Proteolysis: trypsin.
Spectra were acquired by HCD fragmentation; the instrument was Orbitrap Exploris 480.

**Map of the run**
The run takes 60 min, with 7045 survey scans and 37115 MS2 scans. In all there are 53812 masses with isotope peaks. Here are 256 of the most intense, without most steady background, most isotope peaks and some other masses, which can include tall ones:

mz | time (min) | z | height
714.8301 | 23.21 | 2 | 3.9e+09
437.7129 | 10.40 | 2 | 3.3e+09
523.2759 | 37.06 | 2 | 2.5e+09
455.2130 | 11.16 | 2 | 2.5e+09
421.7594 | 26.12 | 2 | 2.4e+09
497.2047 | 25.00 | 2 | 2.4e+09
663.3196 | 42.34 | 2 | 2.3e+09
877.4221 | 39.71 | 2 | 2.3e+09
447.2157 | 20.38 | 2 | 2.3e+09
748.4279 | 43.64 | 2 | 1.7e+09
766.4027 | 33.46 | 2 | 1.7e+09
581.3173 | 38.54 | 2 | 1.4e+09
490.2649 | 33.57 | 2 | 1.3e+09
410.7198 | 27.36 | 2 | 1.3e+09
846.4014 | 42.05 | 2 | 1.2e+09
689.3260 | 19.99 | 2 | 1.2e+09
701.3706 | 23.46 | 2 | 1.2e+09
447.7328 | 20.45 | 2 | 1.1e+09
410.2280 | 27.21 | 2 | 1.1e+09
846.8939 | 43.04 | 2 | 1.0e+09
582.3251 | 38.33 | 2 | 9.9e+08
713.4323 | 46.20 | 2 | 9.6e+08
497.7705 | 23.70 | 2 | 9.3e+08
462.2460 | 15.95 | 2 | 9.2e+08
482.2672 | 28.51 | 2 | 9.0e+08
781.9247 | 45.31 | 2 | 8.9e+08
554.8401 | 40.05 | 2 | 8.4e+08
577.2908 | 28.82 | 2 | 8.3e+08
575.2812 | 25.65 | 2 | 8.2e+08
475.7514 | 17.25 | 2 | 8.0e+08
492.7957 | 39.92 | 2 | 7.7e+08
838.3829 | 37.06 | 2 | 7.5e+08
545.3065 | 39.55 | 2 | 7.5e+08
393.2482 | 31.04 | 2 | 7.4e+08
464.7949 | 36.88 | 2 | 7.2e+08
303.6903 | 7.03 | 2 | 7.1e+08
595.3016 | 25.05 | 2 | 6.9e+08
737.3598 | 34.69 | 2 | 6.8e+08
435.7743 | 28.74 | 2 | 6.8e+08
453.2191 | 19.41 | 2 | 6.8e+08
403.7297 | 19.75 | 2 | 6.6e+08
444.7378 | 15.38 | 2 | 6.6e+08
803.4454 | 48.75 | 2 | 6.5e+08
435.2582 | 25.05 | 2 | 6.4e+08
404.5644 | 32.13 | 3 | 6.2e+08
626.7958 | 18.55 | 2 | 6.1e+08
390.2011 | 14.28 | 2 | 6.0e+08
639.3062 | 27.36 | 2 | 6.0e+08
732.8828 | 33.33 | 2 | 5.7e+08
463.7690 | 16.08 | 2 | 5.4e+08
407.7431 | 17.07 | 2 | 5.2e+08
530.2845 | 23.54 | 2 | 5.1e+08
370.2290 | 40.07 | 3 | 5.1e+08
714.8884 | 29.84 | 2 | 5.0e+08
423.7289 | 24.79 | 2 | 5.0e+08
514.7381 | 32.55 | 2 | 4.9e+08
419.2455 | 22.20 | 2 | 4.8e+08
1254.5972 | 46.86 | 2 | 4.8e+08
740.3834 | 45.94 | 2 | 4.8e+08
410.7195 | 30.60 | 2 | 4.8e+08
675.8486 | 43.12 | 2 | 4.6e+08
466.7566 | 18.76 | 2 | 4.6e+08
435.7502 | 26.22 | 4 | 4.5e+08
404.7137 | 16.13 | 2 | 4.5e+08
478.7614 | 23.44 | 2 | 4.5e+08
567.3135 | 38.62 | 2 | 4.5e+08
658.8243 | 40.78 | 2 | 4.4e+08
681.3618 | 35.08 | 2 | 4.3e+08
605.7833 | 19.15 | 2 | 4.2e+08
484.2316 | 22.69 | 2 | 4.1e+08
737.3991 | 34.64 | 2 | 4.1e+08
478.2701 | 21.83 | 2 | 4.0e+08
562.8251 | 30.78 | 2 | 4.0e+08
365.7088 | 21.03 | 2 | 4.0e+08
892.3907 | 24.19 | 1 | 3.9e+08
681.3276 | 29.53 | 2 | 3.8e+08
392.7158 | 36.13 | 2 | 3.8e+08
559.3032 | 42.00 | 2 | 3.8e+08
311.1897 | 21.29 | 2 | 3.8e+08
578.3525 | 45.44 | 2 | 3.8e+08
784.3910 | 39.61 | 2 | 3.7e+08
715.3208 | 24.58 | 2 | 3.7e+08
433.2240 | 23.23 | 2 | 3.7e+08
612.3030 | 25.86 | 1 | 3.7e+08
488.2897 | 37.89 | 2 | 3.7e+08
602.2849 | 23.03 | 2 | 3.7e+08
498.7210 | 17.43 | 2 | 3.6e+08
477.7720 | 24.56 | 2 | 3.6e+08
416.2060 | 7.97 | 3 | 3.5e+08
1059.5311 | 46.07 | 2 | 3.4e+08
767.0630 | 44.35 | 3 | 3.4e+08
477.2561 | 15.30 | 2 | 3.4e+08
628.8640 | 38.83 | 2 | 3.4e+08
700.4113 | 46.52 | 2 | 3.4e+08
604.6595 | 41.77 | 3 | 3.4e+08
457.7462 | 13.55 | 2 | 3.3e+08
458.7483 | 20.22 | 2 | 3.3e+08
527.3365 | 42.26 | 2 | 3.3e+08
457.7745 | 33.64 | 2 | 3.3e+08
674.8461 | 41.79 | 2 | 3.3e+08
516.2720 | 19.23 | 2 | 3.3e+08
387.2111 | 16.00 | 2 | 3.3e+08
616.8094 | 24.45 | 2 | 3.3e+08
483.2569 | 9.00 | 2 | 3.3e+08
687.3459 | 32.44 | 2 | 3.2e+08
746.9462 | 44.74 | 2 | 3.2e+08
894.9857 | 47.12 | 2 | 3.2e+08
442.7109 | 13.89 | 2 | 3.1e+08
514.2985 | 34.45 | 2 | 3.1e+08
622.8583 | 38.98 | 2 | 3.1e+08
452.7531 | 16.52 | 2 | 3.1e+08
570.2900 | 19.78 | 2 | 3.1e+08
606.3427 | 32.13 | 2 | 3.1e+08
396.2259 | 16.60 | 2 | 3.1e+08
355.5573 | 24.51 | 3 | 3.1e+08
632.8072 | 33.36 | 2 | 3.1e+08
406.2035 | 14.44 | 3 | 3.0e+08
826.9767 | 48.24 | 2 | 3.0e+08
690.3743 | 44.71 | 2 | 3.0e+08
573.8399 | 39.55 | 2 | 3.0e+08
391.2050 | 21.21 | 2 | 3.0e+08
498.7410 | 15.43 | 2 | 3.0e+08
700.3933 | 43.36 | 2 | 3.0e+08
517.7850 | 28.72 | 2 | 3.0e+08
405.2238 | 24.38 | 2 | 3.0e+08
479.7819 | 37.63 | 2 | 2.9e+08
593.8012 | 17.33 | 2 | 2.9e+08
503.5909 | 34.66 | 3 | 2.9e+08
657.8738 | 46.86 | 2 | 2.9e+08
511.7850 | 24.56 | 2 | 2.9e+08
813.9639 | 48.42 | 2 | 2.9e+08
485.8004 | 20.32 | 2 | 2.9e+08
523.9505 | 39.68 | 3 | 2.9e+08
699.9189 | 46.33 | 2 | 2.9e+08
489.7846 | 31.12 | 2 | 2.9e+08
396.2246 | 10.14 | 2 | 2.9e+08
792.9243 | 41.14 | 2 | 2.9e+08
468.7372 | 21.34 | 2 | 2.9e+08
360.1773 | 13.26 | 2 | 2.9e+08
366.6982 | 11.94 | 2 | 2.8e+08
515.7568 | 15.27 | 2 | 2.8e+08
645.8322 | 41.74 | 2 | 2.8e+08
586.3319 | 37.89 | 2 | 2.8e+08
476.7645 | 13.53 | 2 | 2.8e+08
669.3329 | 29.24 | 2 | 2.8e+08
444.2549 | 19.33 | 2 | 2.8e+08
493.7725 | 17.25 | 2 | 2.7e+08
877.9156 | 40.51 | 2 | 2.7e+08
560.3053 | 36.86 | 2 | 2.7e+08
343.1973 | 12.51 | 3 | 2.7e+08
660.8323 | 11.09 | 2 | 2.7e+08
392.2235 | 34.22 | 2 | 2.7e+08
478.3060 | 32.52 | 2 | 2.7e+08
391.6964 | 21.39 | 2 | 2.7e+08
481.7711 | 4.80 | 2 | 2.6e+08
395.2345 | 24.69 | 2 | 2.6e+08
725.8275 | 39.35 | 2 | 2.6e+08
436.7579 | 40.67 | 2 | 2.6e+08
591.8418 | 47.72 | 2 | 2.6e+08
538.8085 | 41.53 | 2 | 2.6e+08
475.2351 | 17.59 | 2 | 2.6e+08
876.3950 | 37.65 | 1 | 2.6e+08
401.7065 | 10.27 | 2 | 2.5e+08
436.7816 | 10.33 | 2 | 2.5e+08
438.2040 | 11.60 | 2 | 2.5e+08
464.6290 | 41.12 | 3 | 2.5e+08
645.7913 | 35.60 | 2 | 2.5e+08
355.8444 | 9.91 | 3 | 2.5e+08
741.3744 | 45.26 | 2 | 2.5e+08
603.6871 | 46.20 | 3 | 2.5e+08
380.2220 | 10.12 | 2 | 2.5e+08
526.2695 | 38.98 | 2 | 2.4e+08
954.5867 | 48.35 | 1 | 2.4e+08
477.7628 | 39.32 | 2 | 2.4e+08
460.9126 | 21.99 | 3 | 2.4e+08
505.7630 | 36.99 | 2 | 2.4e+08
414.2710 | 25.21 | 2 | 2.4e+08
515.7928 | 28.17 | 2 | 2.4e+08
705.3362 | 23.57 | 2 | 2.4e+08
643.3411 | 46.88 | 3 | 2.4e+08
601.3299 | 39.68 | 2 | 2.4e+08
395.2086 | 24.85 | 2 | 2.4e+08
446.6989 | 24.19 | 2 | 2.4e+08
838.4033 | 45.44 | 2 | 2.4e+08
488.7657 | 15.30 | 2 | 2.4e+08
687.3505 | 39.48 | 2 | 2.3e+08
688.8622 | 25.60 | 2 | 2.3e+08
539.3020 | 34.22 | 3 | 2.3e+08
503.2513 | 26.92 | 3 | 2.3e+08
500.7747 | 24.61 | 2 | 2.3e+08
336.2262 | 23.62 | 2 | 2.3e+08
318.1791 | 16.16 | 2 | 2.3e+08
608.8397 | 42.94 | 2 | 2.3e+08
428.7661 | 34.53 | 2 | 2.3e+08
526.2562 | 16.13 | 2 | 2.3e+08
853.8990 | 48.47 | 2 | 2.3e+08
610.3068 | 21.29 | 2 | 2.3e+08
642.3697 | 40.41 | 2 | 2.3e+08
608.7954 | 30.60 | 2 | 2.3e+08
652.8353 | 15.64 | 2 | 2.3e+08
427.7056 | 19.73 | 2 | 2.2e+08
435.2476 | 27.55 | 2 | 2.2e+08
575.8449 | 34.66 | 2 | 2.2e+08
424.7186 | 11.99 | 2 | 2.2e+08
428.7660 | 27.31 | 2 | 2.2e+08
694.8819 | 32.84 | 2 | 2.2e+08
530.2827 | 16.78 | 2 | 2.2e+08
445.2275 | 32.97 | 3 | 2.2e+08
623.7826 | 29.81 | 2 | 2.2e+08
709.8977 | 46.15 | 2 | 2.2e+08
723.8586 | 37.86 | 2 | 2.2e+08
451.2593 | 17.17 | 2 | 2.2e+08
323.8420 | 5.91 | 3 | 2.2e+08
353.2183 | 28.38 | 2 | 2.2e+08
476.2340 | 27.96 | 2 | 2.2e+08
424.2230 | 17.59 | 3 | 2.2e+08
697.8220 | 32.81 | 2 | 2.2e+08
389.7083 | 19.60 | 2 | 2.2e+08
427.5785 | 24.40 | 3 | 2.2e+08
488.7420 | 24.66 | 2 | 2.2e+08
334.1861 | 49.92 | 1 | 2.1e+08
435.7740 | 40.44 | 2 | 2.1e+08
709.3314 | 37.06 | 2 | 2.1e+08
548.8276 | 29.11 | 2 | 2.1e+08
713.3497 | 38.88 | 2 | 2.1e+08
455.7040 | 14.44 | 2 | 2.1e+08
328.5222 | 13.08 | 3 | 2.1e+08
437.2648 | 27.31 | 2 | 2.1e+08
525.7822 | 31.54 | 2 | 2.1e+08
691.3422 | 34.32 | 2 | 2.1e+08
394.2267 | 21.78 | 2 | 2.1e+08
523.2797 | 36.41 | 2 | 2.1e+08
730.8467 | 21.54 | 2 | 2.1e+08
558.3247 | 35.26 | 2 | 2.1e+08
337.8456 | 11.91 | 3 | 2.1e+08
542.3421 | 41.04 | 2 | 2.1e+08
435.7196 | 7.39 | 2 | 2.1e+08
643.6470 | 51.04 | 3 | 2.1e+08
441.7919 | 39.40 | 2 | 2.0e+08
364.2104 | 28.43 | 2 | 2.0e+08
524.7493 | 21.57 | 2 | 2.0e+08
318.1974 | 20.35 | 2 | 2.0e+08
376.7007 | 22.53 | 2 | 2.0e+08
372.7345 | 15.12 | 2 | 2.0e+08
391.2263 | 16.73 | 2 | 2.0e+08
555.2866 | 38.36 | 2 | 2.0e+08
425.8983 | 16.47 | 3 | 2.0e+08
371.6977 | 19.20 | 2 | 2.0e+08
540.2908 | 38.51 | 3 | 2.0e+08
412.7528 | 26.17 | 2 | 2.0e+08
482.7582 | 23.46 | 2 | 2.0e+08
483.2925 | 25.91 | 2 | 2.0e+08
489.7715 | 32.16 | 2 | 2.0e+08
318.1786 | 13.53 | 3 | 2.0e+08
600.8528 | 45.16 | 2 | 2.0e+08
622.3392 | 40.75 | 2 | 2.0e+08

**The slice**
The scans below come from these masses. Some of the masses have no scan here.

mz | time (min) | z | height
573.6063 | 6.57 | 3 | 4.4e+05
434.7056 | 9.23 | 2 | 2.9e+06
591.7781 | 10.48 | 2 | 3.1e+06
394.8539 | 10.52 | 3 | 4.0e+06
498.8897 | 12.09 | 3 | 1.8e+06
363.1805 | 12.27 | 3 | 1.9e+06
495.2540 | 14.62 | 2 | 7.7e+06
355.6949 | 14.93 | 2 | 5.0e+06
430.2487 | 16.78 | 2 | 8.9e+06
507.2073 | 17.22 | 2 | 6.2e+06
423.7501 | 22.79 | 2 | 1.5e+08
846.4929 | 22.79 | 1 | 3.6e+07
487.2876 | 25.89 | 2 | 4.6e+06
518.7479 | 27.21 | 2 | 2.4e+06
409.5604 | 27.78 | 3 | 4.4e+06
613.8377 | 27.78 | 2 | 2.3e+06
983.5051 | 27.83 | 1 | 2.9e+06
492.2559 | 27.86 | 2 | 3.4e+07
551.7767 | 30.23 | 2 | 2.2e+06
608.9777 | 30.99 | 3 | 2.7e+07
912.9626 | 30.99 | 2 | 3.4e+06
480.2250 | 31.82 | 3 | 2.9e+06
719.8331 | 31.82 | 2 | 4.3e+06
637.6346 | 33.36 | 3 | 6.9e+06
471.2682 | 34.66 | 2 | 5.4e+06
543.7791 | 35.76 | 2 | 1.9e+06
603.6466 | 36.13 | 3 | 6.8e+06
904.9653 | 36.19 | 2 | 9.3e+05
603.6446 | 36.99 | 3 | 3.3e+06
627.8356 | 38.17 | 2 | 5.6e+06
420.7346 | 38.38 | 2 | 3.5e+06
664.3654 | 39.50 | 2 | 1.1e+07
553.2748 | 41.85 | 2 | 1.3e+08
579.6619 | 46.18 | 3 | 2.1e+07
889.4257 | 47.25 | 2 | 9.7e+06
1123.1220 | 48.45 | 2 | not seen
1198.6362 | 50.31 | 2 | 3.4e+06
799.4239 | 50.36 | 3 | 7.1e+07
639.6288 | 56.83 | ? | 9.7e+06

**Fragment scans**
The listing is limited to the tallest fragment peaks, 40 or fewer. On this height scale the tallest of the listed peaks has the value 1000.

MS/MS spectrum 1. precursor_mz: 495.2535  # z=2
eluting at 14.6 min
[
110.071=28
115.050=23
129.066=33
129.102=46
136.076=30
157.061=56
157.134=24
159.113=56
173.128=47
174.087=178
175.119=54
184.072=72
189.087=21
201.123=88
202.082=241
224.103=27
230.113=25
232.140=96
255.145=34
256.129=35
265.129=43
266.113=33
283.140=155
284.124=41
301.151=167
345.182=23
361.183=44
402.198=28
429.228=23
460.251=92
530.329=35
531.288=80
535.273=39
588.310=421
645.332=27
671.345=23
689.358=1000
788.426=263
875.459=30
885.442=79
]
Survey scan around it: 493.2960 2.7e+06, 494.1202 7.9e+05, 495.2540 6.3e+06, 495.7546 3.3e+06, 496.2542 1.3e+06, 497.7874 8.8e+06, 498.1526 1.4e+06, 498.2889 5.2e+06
Matched peaks:
ion	m/z
y1 +R	175.119
y4 +SPT	460.251
y5 +A	531.288
y6 +G	588.310
y7 +G	645.332
b4	402.198
b5^2 +G	230.113
Rank 1: KDTGGASPTR, 80%; or anything else, 20%

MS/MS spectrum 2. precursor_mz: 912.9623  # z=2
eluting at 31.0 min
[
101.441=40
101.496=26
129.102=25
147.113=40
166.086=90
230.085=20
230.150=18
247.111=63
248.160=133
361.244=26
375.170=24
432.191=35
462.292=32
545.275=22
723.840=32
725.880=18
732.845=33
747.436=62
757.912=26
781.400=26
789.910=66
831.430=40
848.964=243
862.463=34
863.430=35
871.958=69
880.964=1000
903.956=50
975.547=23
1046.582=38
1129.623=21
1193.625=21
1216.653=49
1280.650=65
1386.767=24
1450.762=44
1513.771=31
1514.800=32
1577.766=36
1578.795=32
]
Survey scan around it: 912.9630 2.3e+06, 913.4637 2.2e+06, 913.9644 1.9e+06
Matched peaks:
ion	m/z
y1 +K	147.113
y2 +T	248.160
y3 +I	361.244
y4 +T	462.292
y6 +RE	747.436
y7 +D	862.463
y8 +I	975.547
y9 +A	1046.582
y10 +M[Oxidation]	1193.625
y11 +S	1280.650
y13 +GL	1450.762
y13^2	725.880
y14^2 +Q	789.910
y15^2 +M[Oxidation]	863.430
b2 +VM[Oxidation]	247.111
b3 +Q	375.170
b4 +G	432.191
b5 +L	545.275
b13^2	732.845
b14 +I	1577.766
y1-H2O	129.102
y2-H2O	230.150
y10-CH4SO	1129.623
y11-CH4SO	1216.653
y13-CH4SO	1386.767
y14-CH4SO^2	757.912
y14-NH3^2	781.400
y15-CH4SO^2	831.430
b13-H2O^2	723.840
b14-CH4SO	1513.771
prec-CH4SO^2	880.964
prec-H2O^2	903.956
Rank 1: VM[Oxidation]QGLSM[Oxidation]AIDRETITK, 99%

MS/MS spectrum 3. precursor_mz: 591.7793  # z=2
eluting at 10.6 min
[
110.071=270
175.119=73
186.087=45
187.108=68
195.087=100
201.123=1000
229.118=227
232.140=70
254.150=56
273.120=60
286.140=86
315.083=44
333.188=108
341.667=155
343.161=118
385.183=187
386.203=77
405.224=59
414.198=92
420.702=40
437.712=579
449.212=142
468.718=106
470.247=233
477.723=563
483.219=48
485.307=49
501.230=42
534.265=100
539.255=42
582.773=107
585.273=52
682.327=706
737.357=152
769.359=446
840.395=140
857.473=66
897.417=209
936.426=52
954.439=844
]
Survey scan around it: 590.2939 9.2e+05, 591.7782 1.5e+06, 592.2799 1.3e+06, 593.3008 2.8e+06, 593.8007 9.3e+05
Matched peaks:
ion	m/z
y1 +R	175.119
y2 +G	232.140
y3 +T	333.188
y4 +H	470.247
y5 +D	585.273
y6 +P	682.327
y6^2	341.667
y7 +S	769.359
y7^2	385.183
y8 +A	840.395
y8^2	420.702
y9 +G	897.417
y9^2	449.212
y10 +G	954.439
y10^2	477.723
y11^2 +L	534.265
b2 +DL	229.118
b3 +G	286.140
b4 +G	343.161
b5 +A	414.198
b6 +S	501.230
y10-H2O	936.426
y10-H2O^2	468.718
b6-H2O	483.219
a2	201.123
a5	386.203
prec-H2O^2	582.773
int(GGA)	186.087
int(GGAS)	273.120
immonium H	110.071
Rank 1: DLGGASPDHTGR, 99%

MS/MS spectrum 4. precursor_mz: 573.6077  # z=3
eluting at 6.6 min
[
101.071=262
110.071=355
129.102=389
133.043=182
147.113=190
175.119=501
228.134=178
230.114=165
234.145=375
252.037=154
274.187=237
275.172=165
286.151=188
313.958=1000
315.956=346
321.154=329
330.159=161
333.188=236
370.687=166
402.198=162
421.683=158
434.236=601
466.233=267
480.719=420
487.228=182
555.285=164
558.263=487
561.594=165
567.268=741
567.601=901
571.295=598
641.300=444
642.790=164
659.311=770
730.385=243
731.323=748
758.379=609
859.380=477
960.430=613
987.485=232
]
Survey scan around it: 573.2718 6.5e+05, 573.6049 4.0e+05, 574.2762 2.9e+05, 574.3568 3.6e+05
Matched peaks:
ion	m/z
y1 +R	175.119
y3 +GT	333.188
y4 +T	434.236
y5 +H	571.295
y5^2	286.151
y6 +C[Carbamidomethyl]	731.323
y7 +Q	859.380
y8 +T	960.430
y8^2	480.719
b4	487.228
b5 +A	558.263
b6 +T	659.311
b6^2	330.159
b7 +V	758.379
b9 +TQ	987.485
b11^2 +C[Carbamidomethyl]H	642.790
y7-NH3^2	421.683
b6-H2O	641.300
b6-H2O^2	321.154
b7-H2O^2	370.687
a7	730.385
prec-H2O^3	567.268
prec-NH3^3	567.601
int(TQ)	230.114
immonium Q	101.071
immonium H	110.071
immonium C(cam)	133.043
Rank 1: RSENATVTQC[Carbamidomethyl]HTGTR picked at isotope +1, 99%

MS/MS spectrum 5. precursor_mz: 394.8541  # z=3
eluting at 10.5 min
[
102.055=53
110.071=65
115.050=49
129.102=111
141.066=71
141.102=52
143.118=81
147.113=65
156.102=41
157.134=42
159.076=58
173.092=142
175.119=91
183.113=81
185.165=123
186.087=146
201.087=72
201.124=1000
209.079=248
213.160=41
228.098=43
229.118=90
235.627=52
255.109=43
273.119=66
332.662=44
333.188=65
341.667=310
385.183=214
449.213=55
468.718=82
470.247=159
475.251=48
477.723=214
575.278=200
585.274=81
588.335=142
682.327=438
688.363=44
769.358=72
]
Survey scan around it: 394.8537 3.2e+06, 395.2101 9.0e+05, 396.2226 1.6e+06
The same neutral mass as scan 3, in a different charge state and at about the same time. The peaks in common include scan 3's y4, y5, y6, y6^2, y7, y7^2, y9^2 and y10^2.
Matched peaks:
ion	m/z
y1 +R	175.119
y3 +TG	333.188
y4 +H	470.247
y4^2	235.627
y5 +D	585.274
y6 +P	682.327
y6^2	341.667
y7 +S	769.358
y7^2	385.183
y9^2 +GA	449.213
y10^2 +G	477.723
b2 +DL	229.118
y6-H2O^2	332.662
y10-H2O^2	468.718
a2	201.124
int(GG)	115.050
int(AS-H2O)	141.066
int(AS)	159.076
int(GGA)	186.087
int(GGAS)	273.119
immonium H	110.071
Rank 1: DLGGASPDHTGR, 99%

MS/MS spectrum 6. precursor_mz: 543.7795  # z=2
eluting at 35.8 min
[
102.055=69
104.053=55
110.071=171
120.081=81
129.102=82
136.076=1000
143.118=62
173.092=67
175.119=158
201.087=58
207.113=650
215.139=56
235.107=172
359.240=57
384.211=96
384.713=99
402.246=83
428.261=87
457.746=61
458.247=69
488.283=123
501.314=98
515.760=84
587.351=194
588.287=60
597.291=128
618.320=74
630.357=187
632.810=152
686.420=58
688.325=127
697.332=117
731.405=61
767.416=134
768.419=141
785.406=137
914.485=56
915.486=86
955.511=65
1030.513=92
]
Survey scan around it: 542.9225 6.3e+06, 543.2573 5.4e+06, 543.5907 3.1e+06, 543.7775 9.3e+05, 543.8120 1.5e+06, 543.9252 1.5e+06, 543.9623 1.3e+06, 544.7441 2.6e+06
Matched peaks:
ion	m/z
y1 +R	175.119
y7	785.406
y9 +GL	955.511
immonium M	104.053
Rank 1: MGLGWQAAPR, 90%
Likely co-fragmented peptide: AYEAYDFHEVVQR [z=3] - b2 235.107, y3 402.246, y4 501.314, y5 630.357, y6 767.416, y7 914.485

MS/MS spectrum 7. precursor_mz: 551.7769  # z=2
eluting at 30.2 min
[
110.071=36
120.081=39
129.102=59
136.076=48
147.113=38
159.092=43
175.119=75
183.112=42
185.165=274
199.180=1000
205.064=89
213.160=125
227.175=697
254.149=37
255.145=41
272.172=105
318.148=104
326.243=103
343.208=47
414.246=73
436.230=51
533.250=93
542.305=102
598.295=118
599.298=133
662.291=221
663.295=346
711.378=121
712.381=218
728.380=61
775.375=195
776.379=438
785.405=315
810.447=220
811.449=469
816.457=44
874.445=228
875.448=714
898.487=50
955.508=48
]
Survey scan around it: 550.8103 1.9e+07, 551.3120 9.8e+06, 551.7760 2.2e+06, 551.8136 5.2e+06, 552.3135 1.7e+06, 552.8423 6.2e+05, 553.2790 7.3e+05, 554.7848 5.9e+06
Compared with scan 6, the neutral mass is about 15.99 Da heavier. Shared peaks include scan 6's y1, y7 and y9.
Matched peaks:
ion	m/z
y1 +R	175.119
y2 +P	272.172
y3 +A	343.208
y4 +A	414.246
y5 +Q	542.305
y6 +W	728.380
y7 +G	785.405
y8 +L	898.487
y9 +G	955.508
b2 +M[Oxidation]G	205.064
b3 +L	318.148
y2-NH3	255.145
b3-CH4SO	254.149
immonium W	159.092
Rank 1: M[Oxidation]GLGWQAAPR, 99%
Likely co-fragmented peptide: IIVIEM[Oxidation]NPR [z=2] - b2 227.175, b3 326.243, y4 533.250, y5 662.291, y6 775.375, y7 874.445

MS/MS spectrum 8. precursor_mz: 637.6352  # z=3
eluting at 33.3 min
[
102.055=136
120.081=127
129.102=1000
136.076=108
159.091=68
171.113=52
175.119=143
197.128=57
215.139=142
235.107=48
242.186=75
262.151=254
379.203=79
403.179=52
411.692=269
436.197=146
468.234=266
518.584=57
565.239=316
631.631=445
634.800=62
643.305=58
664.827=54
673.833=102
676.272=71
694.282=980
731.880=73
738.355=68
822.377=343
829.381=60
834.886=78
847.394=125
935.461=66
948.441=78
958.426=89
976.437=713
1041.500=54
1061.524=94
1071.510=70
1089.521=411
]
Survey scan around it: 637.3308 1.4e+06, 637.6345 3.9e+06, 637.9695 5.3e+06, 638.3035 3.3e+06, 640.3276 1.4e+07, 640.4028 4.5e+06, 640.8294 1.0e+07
Matched peaks:
ion	m/z
y1 +R	175.119
y3 +TC[Carbamidomethyl]	436.197
y4 +E	565.239
y5 +E	694.282
y6 +K	822.377
y6^2	411.692
y7 +L	935.461
y7^2	468.234
y10^2 +FGE	634.800
y12^3 +RE	518.584
y13^2 +D	834.886
b5	643.305
b7 +FG	847.394
b8 +E	976.437
b9 +L	1089.521
b11^2 +KE	673.833
b12^2 +E	738.355
y5-H2O	676.272
y6-NH3^2	403.179
b7-H2O	829.381
b8-H2O	958.426
b9-H2O	1071.510
b11-H2O^2	664.827
a1	102.055
a2	215.139
a8	948.441
a9	1061.524
prec-H2O^3	631.631
int(LK)	242.186
immonium F	120.081
Rank 1: ELDREFGELKEETC[Carbamidomethyl]R, 99%

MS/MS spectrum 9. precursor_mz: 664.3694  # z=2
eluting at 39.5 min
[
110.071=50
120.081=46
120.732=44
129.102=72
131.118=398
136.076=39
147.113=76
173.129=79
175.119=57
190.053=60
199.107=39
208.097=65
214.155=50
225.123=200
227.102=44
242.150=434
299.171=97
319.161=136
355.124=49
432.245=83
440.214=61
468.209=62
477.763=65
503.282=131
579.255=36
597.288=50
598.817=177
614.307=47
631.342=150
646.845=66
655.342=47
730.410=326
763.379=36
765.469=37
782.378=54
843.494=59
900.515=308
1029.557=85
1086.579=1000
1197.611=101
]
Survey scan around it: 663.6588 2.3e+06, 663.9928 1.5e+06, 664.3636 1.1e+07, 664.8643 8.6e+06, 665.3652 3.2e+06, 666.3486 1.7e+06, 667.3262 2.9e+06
Matched peaks:
ion	m/z
y1 +K	147.113
y3 +GD	319.161
y4 +L	432.245
y5 +A	503.282
y6 +Q	631.342
y7 +V	730.410
y8 +I	843.494
y9 +G	900.515
y10 +E	1029.557
y11 +G	1086.579
b2 +LQ	242.150
b3 +G	299.171
y1-H2O	129.102
y12-NH3	1197.611
y12-H2O^2	598.817
b2-NH3	225.123
b5-NH3	468.209
a2	214.155
Rank 1: LQGEGIVQALGDK, 90%

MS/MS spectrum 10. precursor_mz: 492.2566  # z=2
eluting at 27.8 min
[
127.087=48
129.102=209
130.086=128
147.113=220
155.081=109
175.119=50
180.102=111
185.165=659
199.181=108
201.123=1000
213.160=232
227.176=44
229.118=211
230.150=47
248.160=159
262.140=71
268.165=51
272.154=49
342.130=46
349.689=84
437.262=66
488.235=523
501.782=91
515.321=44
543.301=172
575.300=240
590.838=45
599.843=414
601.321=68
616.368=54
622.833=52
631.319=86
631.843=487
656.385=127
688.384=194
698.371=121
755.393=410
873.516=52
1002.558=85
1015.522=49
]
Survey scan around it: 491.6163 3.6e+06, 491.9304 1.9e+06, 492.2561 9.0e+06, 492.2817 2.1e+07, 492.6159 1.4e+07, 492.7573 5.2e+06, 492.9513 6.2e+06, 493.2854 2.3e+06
Matched peaks:
ion	m/z
y1 +K	147.113
y2 +D	262.140
y4 +PE	488.235
y5 +L	601.321
y6 +P	698.371
y6^2	349.689
y7 +G	755.393
b2 +DL	229.118
y1-H2O	129.102
y1-NH3	130.086
a2	201.123
int(GP-CO)	127.087
int(GP)	155.081
int(LGP)	268.165
int(PED)	342.130
Rank 1: DLGPLPEDK, 99%

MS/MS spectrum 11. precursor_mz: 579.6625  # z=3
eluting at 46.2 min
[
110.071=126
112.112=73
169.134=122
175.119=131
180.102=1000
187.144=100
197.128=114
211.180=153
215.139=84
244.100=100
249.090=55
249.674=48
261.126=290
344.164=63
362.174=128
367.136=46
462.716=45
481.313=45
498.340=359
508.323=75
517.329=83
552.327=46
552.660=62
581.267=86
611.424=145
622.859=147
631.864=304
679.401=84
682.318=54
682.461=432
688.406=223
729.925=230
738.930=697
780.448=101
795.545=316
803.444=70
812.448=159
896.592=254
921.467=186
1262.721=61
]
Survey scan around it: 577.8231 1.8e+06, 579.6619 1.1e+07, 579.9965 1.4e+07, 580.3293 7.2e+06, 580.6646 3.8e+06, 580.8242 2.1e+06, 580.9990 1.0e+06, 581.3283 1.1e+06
Matched peaks:
ion	m/z
y1 +R	175.119
y4 +PLL	498.340
y4^2	249.674
y5 +L	611.424
y6 +A	682.461
y7 +I	795.545
y8 +T	896.592
y9^2 +H	517.329
y12 +GGD	1262.721
y12^2	631.864
y13^2 +L	688.406
y14^2 +T	738.930
y15^2 +M[Oxidation]	812.448
b2 +LM[Oxidation]	261.126
b3 +T	362.174
y4-NH3	481.313
y9-H2O^2	508.323
y12-H2O^2	622.859
y13-H2O^2	679.401
y14-H2O^2	729.925
y15-CH4SO^2	780.448
y15-H2O^2	803.444
b2-CH4SO	197.128
b3-H2O	344.164
b9-H2O^2	462.716
int(TL-CO)	187.144
int(TL)	215.139
int(M[Oxidation]T)	249.090
int(GGDH)	367.136
immonium H	110.071
Rank 1: LM[Oxidation]TLGGDHTIALPLLR, 99%

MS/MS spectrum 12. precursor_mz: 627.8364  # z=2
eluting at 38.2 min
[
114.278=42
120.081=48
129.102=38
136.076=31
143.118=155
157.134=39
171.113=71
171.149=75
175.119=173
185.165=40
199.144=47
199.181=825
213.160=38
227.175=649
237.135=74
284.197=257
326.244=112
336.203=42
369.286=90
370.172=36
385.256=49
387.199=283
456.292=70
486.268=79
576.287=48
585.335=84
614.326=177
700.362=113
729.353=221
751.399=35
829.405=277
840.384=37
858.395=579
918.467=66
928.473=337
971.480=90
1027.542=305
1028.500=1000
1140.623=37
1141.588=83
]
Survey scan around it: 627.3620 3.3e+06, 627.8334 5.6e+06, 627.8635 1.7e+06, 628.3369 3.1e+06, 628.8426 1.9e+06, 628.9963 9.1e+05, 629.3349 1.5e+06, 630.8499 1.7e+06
Matched peaks:
ion	m/z
y1 +R	175.119
y3 +PD	387.199
y4 +V	486.268
y5 +Q	614.326
y6 +D	729.353
y7 +E	858.395
y8 +I	971.480
y9 +G	1028.500
y10 +L	1141.588
b2 +LL	227.175
b3 +G	284.197
y3-NH3	370.172
y7-H2O	840.384
b7-H2O	751.399
a2	199.181
int(LG-CO)	143.118
int(LG)	171.113
Rank 1: LLGIEDQVPDR, 99%
Likely co-fragmented peptide: ILVVEDEAPIR [z=2] - b3 326.244, y3 385.256, y4 456.292, y5 585.335, y6 700.362, y7 829.405, y8 928.473, y9 1027.542, y10 1140.623

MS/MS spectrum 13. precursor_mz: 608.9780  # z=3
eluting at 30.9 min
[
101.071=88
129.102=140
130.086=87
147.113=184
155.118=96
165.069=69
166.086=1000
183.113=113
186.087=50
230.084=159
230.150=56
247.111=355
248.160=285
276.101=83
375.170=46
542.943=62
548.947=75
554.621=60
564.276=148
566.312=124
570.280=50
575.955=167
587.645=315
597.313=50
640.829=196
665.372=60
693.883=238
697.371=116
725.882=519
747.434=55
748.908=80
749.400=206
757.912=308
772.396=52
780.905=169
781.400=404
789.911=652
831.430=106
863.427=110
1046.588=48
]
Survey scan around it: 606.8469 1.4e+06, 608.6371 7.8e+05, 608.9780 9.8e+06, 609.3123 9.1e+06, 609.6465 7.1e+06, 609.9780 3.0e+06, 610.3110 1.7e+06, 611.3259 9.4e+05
Same neutral mass as scan 2, at another charge and at about the same time. Recurring here: that scan's b3, y1, y2, y6, y9, y13^2, y14^2 and y15^2.
Matched peaks:
ion	m/z
y1 +K	147.113
y2 +T	248.160
y6	747.434
y9 +AID	1046.588
y10^2 +M[Oxidation]	597.313
y11^2 +S	640.829
y12^2 +L	697.371
y13^2 +G	725.882
y14^2 +Q	789.911
y15^2 +M[Oxidation]	863.427
y15^3	575.955
b2 +VM[Oxidation]	247.111
b3 +Q	375.170
y1-H2O	129.102
y1-NH3	130.086
y2-H2O	230.150
y12-CH4SO^2	665.372
y13-CH4SO^2	693.883
y14-CH4SO^2	757.912
y14-H2O^2	780.905
y14-NH3^2	781.400
y15-CH4SO^2	831.430
b2-CH4SO	183.113
prec-CH4SO^3	587.645
int(QG)	186.087
int(M[Oxidation]Q)	276.101
immonium Q	101.071
Rank 1: VM[Oxidation]QGLSM[Oxidation]AIDRETITK, 99%

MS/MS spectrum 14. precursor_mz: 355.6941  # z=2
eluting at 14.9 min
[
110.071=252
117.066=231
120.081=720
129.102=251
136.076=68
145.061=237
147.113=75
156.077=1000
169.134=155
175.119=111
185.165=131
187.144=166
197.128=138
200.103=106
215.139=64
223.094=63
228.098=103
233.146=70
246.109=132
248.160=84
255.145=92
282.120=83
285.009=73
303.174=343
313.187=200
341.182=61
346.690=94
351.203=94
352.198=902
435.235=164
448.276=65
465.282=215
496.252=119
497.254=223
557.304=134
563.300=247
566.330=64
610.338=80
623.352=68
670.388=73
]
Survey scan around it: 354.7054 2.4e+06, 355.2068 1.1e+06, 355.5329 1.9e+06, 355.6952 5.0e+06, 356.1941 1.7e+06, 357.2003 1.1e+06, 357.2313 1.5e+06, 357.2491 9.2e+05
Matched peaks:
ion	m/z
y1 +H	156.077
y2 +V	255.145
y3 +P	352.198
y4 +L	465.282
y4^2	233.146
y5 +T	566.330
y6 +G	623.352
b2 +SG	145.061
b3 +T	246.109
y6-H2O^2	303.174
b3-H2O	228.098
b4-H2O	341.182
a2	117.066
prec-H2O^2	346.690
int(PV-CO)	169.134
int(TL-CO)	187.144
int(PV)	197.128
int(TL)	215.139
immonium H	110.071
Rank 1: SGTLPVH, 99%

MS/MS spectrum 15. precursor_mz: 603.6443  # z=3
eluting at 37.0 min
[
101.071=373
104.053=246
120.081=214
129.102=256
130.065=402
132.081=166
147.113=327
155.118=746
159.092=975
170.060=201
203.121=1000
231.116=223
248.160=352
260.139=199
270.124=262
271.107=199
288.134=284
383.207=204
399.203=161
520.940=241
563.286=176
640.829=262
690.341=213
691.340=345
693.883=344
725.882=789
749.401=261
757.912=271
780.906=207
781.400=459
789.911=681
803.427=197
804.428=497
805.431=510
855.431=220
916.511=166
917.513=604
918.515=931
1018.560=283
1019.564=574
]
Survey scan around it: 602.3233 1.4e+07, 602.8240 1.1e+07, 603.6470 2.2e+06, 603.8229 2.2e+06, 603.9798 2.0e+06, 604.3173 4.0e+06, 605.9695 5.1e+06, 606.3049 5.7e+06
Against scan 2, the neutral mass is about 16.00 Da lighter. Shared peaks include scan 2's y1, y2, y13^2 and y14^2. Shifted by that mass, divided by the ion's charge: scan 2's b2 to 231.116, y15^2 to 855.431.
Matched peaks:
ion	m/z
y1 +K	147.113
y2 +T	248.160
y11^2	640.829
y13^2 +GL	725.882
y14^2 +Q	789.911
y15^2 +M	855.431
b2 +VM	231.116
y1-H2O	129.102
y13-CH4SO^2	693.883
y14-CH4SO^2	757.912
y14-H2O^2	780.906
a2	203.121
immonium Q	101.071
immonium M	104.053
Rank 1: VMQGLSM[Oxidation]AIDRETITK, 90%

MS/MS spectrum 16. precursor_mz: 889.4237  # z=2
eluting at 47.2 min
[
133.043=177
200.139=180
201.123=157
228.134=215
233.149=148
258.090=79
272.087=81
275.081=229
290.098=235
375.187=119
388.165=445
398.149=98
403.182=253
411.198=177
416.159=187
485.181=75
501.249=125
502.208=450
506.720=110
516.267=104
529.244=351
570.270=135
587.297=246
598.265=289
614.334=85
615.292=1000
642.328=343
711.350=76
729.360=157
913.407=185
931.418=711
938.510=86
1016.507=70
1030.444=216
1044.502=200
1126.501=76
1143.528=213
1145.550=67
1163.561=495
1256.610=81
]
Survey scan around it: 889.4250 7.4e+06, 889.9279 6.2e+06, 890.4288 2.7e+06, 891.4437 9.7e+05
Matched peaks:
ion	m/z
y2 +IT	233.149
y11	1163.561
b2 +NL	228.134
b3 +C[Carbamidomethyl]	388.165
b4 +N	502.208
b5 +I	615.292
b9	1030.444
b10 +L	1143.528
b11 +L	1256.610
y11-H2O	1145.550
b4-NH3	485.181
b5-NH3	598.265
b10-NH3	1126.501
a2	200.139
a5	587.297
int(LS)	201.123
int(PC[Carbamidomethyl])	258.090
int(SSD-H2O)	272.087
int(C[Carbamidomethyl]N)	275.081
int(SSD)	290.098
int(LSSD)	403.182
int(PC[Carbamidomethyl]SA)	416.159
int(LC[Carbamidomethyl]NI)	501.249
int(PC[Carbamidomethyl]SAL)	529.244
int(PC[Carbamidomethyl]SALL)	642.328
immonium C(cam)	133.043
Rank 1: NLC[Carbamidomethyl]NIPC[Carbamidomethyl]SALLSSDIT, 99%

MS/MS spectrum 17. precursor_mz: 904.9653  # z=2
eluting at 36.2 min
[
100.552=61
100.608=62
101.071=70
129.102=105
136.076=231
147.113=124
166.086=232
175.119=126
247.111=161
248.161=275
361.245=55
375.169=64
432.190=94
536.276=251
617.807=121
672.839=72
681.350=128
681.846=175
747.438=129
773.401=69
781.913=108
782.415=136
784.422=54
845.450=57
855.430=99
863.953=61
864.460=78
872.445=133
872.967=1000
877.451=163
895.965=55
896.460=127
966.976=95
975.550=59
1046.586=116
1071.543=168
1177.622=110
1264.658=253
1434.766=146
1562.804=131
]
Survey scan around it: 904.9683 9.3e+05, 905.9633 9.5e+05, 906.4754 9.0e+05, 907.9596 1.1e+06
The same neutral mass as scan 15, at another charge. A modification may sit on another residue here, which would move the fragments between the two sites. Recurring here: scan 15's y1, y2 and y15^2.
Matched peaks:
ion	m/z
y1 +K	147.113
y2 +T	248.161
y3 +I	361.245
y6 +RET	747.438
y8 +ID	975.550
y9 +A	1046.586
y10 +M	1177.622
y11 +S	1264.658
y13 +GL	1434.766
y14 +Q	1562.804
y14^2	781.913
y15^2 +M[Oxidation]	855.430
b2 +VM[Oxidation]	247.111
b3 +Q	375.169
b4 +G	432.190
y1-H2O	129.102
y14-NH3^2	773.401
prec-CH4SO^2	872.967
prec-H2O^2	895.965
prec-NH3^2	896.460
immonium Q	101.071
y14^2 M+1	782.415
Rank 1: VM[Oxidation]QGLSMAIDRETITK, 99%

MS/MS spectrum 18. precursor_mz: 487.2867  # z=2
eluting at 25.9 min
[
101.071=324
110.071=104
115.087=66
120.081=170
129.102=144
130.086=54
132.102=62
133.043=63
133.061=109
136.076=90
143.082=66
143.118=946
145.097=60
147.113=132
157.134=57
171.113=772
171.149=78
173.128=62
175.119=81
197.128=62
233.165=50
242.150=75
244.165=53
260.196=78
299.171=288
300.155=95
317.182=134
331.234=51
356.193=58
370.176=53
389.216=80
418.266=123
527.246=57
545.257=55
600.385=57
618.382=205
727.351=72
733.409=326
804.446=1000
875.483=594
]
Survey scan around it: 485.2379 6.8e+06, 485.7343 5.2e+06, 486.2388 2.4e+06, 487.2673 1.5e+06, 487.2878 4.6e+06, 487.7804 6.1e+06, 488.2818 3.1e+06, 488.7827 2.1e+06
Matched peaks:
ion	m/z
y1 +K	147.113
y4 +ITG	418.266
y6 +SL	618.382
b2 +QL	242.150
b3 +G	299.171
b4 +G	356.193
y1-H2O	129.102
y1-NH3	130.086
a1	101.071
Rank 1: QLGGSLITGK, 80%; or anything else, 20%

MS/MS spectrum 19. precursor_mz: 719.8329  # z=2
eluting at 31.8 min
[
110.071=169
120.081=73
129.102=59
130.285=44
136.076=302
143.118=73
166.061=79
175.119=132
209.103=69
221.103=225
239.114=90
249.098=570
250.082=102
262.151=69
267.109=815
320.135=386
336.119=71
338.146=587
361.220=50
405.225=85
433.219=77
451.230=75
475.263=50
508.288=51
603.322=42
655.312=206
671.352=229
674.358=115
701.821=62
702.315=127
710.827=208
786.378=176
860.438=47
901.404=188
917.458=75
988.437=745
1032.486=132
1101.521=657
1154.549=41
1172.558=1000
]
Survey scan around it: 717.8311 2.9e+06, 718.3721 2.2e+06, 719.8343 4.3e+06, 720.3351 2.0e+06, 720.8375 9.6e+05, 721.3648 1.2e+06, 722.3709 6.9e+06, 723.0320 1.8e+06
Matched peaks:
ion	m/z
y1 +R	175.119
y2 +S	262.151
y3 +V	361.220
y4 +F	508.288
y5 +Y	671.352
y6 +D	786.378
y7 +D	901.404
y8 +S	988.437
y9 +L	1101.521
y10 +A	1172.558
y11^2 +H	655.312
b2 +EH	267.109
b3 +A	338.146
b4 +L	451.230
y10-H2O	1154.549
b2-H2O	249.098
b3-H2O	320.135
b4-H2O	433.219
a2	239.114
prec-H2O^2	710.827
int(HA)	209.103
immonium H	110.071
immonium F	120.081
immonium Y	136.076
Rank 1: EHALSDDYFVSR, 99%

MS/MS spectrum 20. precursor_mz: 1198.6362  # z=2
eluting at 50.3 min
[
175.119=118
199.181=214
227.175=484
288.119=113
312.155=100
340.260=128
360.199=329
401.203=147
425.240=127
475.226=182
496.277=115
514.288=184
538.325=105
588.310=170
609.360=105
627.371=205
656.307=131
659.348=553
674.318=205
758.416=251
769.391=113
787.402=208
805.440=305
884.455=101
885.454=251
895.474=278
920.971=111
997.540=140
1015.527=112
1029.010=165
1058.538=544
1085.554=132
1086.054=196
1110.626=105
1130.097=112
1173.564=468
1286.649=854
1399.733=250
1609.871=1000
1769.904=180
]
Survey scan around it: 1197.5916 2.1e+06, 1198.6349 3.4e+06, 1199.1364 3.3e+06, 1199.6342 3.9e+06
Matched peaks:
ion	m/z
y1 +R	175.119
y3 +NA	360.199
y4 +D	475.226
y5 +L	588.310
y6 +A	659.348
y7 +V	758.416
y8 +H	895.474
y9 +Y	1058.538
y10 +D	1173.564
y11 +L	1286.649
y12 +I	1399.733
y14 +PL	1609.871
y14^2	805.440
y15 +C[Carbamidomethyl]	1769.904
y15^2	885.454
y16^2 +A	920.971
y18^2 +SE	1029.010
y19^2 +L	1085.554
b2 +LL	227.175
b3 +L	340.260
b6 +SEA	627.371
b7 +C[Carbamidomethyl]	787.402
b8 +P	884.455
b9 +L	997.540
b10 +I	1110.626
b5-H2O	538.325
b6-H2O	609.360
b7-H2O	769.391
a2	199.181
int(SEA)	288.119
int(LSEA)	401.203
y19^2 M+1	1086.054
Rank 1: LLLSEAC[Carbamidomethyl]PLILDYHVALDNAR, 99%

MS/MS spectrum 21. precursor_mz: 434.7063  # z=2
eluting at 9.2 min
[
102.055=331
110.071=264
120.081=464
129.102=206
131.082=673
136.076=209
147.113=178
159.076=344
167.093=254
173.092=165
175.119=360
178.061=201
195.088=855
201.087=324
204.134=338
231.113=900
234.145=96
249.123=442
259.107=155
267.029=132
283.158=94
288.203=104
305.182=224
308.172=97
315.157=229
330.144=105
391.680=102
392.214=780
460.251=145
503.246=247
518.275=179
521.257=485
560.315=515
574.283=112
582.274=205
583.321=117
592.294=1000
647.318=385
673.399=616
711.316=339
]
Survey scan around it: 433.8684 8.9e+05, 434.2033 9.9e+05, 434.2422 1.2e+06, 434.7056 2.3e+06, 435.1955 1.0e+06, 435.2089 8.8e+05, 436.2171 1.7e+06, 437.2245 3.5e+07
Matched peaks:
ion	m/z
y1 +K	147.113
y2 +G	204.134
y3 +T	305.182
y4 +S	392.214
y5 +E	521.257
y6 +A	592.294
y1-H2O	129.102
y5-H2O	503.246
y6-H2O	574.283
b2-H2O	259.107
b3-H2O	330.144
a1	102.055
a2	249.123
immonium F	120.081
Rank 1: EFAESTGK, 99%

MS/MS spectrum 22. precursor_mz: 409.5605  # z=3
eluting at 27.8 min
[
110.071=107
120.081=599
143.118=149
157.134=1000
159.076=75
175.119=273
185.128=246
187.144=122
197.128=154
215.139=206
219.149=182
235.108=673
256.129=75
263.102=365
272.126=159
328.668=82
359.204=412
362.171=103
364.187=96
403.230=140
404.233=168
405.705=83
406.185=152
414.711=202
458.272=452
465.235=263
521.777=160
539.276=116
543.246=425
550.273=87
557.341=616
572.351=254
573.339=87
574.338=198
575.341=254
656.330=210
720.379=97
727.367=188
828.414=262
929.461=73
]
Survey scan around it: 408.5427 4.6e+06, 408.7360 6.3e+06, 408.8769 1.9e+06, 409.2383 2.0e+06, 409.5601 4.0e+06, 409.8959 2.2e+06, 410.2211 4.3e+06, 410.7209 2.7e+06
Matched peaks:
ion	m/z
y1 +R	175.119
y3 +AC[Carbamidomethyl]	406.185
y4 +H	543.246
y4^2	272.126
y5 +I	656.330
y5^2	328.668
y6 +A	727.367
y6^2	364.187
y7 +T	828.414
y7^2	414.711
y8 +T	929.461
y8^2	465.235
y9^2 +L	521.777
b2 +AI	185.128
y7-H2O^2	405.705
a2	157.134
int(LT-CO)	187.144
int(LT-H2O)	197.128
int(LT)	215.139
immonium H	110.071
Rank 1: AILTTAIHAC[Carbamidomethyl]R, 99%
Likely co-fragmented peptide: DFVVPSR [z=2] - b2 263.102, y3 359.204, b3 362.171, y4 458.272, y5 557.341

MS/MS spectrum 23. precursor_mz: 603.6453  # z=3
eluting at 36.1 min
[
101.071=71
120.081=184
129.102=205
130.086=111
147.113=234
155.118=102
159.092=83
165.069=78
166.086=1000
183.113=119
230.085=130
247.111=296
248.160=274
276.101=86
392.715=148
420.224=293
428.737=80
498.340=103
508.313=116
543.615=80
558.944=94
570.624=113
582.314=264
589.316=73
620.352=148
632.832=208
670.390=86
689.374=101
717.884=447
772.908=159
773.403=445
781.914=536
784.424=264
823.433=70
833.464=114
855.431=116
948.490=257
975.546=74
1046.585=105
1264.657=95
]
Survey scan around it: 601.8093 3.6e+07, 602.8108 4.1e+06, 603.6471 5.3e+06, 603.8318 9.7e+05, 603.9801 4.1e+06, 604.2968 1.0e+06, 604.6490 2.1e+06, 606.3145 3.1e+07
The same neutral mass as scan 17, at another charge and at about the same time. Shared peaks include scan 17's b2, y1, y2, y8, y9, y11, y14^2 and y15^2.
Matched peaks:
ion	m/z
y1 +K	147.113
y2 +T	248.160
y8	975.546
y9 +A	1046.585
y10^2 +M	589.316
y11 +S	1264.657
y11^2	632.832
y12^2 +L	689.374
y13^2 +G	717.884
y14^2 +Q	781.914
y15^2 +M[Oxidation]	855.431
y15^3	570.624
b2 +VM[Oxidation]	247.111
y1-H2O	129.102
y1-NH3	130.086
y14-H2O^2	772.908
y14-NH3^2	773.403
y15-CH4SO^2	823.433
b2-CH4SO	183.113
prec-CH4SO^3	582.314
int(M[Oxidation]Q)	276.101
immonium Q	101.071
Rank 1: VM[Oxidation]QGLSMAIDRETITK, 99%

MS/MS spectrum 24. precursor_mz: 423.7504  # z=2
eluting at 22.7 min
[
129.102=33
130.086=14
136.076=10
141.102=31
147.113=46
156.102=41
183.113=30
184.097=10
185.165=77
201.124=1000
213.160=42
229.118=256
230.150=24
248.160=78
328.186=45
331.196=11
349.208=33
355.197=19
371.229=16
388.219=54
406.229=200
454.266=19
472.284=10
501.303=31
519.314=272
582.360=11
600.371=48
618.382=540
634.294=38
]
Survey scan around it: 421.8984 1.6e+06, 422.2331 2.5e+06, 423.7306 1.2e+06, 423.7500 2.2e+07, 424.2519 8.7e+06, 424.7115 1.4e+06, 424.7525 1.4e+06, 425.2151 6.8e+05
Matched peaks:
ion	m/z
y1 +K	147.113
y2 +T	248.160
y3 +T	349.208
y4 +G	406.229
y5 +L	519.314
y6 +V	618.382
b2 +DI	229.118
b3 +V	328.186
y1-H2O	129.102
y1-NH3	130.086
y2-H2O	230.150
y3-H2O	331.196
y4-H2O	388.219
y5-H2O	501.303
y6-H2O	600.371
a2	201.124
int(IV-CO)	185.165
int(IV)	213.160
int(VLGT)	371.229
Rank 1: DIVLGTTK, 99%

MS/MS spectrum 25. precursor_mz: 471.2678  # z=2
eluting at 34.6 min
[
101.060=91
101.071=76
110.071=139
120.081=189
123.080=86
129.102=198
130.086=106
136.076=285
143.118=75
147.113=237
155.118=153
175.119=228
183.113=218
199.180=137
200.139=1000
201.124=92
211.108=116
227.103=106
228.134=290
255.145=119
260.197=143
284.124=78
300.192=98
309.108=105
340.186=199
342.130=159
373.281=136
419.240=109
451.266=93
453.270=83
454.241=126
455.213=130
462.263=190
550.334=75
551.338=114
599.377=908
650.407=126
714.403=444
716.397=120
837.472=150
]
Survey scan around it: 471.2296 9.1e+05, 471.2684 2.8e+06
Matched peaks:
ion	m/z
y1 +K	147.113
y2 +L	260.197
y3 +L	373.281
y5 +PE	599.377
y5^2	300.192
y6 +D	714.403
b2 +NL	228.134
y1-H2O	129.102
y1-NH3	130.086
b2-NH3	211.108
a2	200.139
prec-H2O^2	462.263
int(PE)	227.103
int(PEL)	340.186
int(DPE)	342.130
int(PELL)	453.270
int(LDPE)	455.213
Rank 1: NLDPELLK, 99%

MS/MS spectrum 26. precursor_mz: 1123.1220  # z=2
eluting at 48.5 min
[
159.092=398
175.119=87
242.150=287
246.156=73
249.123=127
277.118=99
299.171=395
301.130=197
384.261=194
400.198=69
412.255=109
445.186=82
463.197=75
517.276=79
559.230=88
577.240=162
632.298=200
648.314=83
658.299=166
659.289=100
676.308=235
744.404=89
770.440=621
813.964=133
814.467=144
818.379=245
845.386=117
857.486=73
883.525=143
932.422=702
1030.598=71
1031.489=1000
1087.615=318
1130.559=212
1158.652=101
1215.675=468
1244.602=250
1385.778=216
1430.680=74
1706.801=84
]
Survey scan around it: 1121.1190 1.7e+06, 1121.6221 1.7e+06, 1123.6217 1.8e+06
Matched peaks: no assignments
Rank 1: unassigned

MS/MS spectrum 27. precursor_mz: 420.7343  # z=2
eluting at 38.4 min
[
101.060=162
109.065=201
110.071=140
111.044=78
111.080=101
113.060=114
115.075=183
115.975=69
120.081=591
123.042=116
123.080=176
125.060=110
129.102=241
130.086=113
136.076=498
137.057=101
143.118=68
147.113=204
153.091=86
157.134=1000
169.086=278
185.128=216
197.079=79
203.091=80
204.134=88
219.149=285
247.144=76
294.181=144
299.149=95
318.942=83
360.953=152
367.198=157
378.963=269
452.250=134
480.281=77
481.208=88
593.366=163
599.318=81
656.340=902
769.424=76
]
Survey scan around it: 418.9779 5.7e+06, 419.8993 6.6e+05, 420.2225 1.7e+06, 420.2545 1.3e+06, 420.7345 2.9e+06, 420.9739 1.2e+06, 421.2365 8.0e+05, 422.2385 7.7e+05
Matched peaks:
ion	m/z
y1 +K	147.113
y2 +F	294.181
y4 +GT	452.250
y5 +F	599.318
y6 +G	656.340
y7 +L	769.424
b2 +AL	185.128
y1-H2O	129.102
y1-NH3	130.086
a2	157.134
immonium F	120.081
Rank 1: ALGFGTFK, 99%

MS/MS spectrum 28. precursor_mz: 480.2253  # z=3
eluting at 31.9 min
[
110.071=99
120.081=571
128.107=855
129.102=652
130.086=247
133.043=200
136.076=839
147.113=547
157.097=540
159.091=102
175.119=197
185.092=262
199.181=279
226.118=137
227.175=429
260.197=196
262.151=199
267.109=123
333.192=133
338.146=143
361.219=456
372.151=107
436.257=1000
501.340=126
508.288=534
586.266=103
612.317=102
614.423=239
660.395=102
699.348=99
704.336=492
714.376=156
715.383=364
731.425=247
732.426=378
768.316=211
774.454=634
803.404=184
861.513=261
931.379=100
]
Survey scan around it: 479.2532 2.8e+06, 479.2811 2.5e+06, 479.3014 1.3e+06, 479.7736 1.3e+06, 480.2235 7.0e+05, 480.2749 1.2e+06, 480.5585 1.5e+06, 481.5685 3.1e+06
Same neutral mass as scan 19, in a different charge state and at about the same time. Recurring here: scan 19's b2, b3, y1, y2, y3 and y4.
Matched peaks:
ion	m/z
y1 +R	175.119
y2 +S	262.151
y3 +V	361.219
y4 +F	508.288
b2 +EH	267.109
b3 +A	338.146
b4^2 +L	226.118
b7 +SDD	768.316
b8 +Y	931.379
immonium H	110.071
immonium F	120.081
immonium Y	136.076
Rank 1: EHALSDDYFVSR, 99%

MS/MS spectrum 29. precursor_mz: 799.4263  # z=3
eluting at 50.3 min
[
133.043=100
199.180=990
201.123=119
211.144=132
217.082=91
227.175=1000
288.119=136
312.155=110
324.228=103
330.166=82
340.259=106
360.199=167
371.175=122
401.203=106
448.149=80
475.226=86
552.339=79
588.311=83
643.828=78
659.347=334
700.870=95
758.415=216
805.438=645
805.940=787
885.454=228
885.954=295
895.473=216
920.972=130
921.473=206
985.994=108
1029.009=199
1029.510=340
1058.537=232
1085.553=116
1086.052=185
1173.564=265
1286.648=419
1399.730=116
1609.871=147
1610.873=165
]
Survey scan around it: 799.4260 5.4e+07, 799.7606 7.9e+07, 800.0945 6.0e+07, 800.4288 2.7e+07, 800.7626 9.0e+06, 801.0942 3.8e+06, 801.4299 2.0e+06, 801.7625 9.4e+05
The same neutral mass as scan 20, at another charge and at about the same time. Recurring here: scan 20's y11, y12, y14, y14^2, y15^2, y16^2, y18^2 and y19^2.
Matched peaks:
ion	m/z
y3 +NAR	360.199
y4 +D	475.226
y5 +L	588.311
y6 +A	659.347
y7 +V	758.415
y8 +H	895.473
y9 +Y	1058.537
y10 +D	1173.564
y11 +L	1286.648
y11^2	643.828
y12 +I	1399.730
y14 +PL	1609.871
y14^2	805.438
y15^2 +C[Carbamidomethyl]	885.454
y16^2 +A	920.972
y18^2 +SE	1029.009
y19^2 +L	1085.553
b2 +LL	227.175
b3 +L	340.259
a2	199.180
int(LS)	201.123
int(PL)	211.144
int(SE)	217.082
int(SEA)	288.119
int(LSE-H2O)	312.155
int(PLI)	324.228
int(LSE)	330.166
int(C[Carbamidomethyl]PL)	371.175
int(LSEA)	401.203
int(SEAC[Carbamidomethyl])	448.149
int(PLILD)	552.339
immonium C(cam)	133.043
y14^2 M+1	805.940
y15^2 M+1	885.954
y16^2 M+1	921.473
y18^2 M+1	1029.510
y19^2 M+1	1086.052
y14 M+1	1610.873
Rank 1: LLLSEAC[Carbamidomethyl]PLILDYHVALDNAR, 99%

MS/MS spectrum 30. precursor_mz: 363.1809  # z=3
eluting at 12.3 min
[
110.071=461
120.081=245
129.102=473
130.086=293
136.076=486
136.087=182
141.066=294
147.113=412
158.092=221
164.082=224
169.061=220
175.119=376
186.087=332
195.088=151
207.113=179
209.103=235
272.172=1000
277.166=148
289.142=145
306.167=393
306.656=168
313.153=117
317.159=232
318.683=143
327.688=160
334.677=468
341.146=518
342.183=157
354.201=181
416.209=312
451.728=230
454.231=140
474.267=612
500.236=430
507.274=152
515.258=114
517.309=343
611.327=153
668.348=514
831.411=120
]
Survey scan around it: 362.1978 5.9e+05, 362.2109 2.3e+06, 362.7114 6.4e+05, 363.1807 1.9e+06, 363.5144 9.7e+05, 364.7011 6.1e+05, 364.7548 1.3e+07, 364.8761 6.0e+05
Matched peaks:
ion	m/z
y1 +R	175.119
y4 +GIE	474.267
y5 +H	611.327
y5^2	306.167
y6 +G	668.348
y6^2	334.677
y7 +Y	831.411
y7^2	416.209
y8^2 +A	451.728
b2 +AN	186.087
y9-NH3^2	500.236
b2-NH3	169.061
a2	158.092
int(GH)	195.088
immonium H	110.071
immonium Y	136.076
Rank 1: ANAYGHGIER, 99%

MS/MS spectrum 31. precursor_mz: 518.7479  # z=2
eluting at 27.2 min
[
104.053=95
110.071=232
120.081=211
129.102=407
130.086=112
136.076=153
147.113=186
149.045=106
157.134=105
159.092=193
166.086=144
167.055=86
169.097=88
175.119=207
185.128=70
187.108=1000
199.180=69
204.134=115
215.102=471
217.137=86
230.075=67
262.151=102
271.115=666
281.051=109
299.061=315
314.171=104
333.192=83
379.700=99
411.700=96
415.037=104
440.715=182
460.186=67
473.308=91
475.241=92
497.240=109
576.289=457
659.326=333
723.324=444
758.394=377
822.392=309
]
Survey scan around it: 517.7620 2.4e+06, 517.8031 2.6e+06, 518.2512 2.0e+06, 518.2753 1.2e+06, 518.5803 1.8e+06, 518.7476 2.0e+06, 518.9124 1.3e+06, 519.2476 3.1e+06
Matched peaks:
ion	m/z
y1 +R	175.119
y3 +NW	475.241
y4 +T	576.289
y5 +M[Oxidation]	723.324
y6 +V	822.392
y6^2	411.700
b2 +DV	215.102
b3 +V	314.171
y5-CH4SO	659.326
y6-CH4SO	758.394
y6-CH4SO^2	379.700
a2	187.108
immonium M	104.053
immonium W	159.092
Rank 1: DVVM[Oxidation]TNWR, 99%

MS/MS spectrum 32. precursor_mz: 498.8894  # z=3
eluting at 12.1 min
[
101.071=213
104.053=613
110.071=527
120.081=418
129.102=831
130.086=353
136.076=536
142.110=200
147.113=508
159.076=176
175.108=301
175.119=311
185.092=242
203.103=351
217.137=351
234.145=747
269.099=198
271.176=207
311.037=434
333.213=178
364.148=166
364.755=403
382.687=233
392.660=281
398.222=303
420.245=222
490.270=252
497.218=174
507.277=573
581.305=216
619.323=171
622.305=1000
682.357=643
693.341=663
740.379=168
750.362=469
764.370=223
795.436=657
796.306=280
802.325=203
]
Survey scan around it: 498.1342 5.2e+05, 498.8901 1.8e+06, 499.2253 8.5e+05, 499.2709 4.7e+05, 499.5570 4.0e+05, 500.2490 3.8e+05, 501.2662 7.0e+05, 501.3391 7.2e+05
Matched peaks:
ion	m/z
y1 +K	147.113
y2 +S	234.145
y3 +V	333.213
y4 +S	420.245
y5 +S	507.277
y6 +D	622.305
y7 +A	693.341
y8 +G	750.362
b4	497.218
b7 +M[Oxidation]TG	802.325
y1-H2O	129.102
y1-NH3	130.086
b6-H2O^2	364.148
b7-H2O^2	392.660
a2	217.137
int(TG)	159.076
immonium M	104.053
immonium H	110.071
Rank 1: MLHDM[Oxidation]TGADSSVSK, 98%

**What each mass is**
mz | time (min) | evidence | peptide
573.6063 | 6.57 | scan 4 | RSENATVTQC[Carbamidomethyl]HTGTR picked at isotope +1
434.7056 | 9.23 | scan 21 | EFAESTGK
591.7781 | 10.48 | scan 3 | DLGGASPDHTGR
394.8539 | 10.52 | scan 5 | DLGGASPDHTGR
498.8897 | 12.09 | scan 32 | MLHDM[Oxidation]TGADSSVSK
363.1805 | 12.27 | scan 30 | ANAYGHGIER
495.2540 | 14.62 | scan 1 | KDTGGASPTR (uncertain)
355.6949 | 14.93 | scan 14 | SGTLPVH
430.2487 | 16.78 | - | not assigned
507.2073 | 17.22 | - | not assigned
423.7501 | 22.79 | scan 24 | DIVLGTTK
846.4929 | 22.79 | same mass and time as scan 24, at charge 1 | DIVLGTTK
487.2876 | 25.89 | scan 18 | QLGGSLITGK (uncertain)
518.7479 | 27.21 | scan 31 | DVVM[Oxidation]TNWR
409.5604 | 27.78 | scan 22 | AILTTAIHAC[Carbamidomethyl]R
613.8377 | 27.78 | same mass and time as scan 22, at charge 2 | AILTTAIHAC[Carbamidomethyl]R
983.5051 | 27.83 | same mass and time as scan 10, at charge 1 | DLGPLPEDK
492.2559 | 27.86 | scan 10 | DLGPLPEDK
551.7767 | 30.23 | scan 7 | M[Oxidation]GLGWQAAPR
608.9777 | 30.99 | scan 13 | VM[Oxidation]QGLSM[Oxidation]AIDRETITK
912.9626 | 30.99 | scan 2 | VM[Oxidation]QGLSM[Oxidation]AIDRETITK
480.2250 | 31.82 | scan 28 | EHALSDDYFVSR
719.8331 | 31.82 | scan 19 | EHALSDDYFVSR
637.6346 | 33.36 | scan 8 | ELDREFGELKEETC[Carbamidomethyl]R
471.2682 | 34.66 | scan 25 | NLDPELLK
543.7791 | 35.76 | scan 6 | MGLGWQAAPR
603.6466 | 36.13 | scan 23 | VM[Oxidation]QGLSMAIDRETITK
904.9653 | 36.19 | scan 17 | VM[Oxidation]QGLSMAIDRETITK
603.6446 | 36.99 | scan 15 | VMQGLSM[Oxidation]AIDRETITK
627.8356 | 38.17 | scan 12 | LLGIEDQVPDR
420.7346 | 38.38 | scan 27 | ALGFGTFK
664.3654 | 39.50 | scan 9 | LQGEGIVQALGDK
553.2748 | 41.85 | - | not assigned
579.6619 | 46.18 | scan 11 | LM[Oxidation]TLGGDHTIALPLLR
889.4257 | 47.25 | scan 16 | NLC[Carbamidomethyl]NIPC[Carbamidomethyl]SALLSSDIT
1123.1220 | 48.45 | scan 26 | not assigned
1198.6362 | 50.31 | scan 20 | LLLSEAC[Carbamidomethyl]PLILDYHVALDNAR
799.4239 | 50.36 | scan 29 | LLLSEAC[Carbamidomethyl]PLILDYHVALDNAR
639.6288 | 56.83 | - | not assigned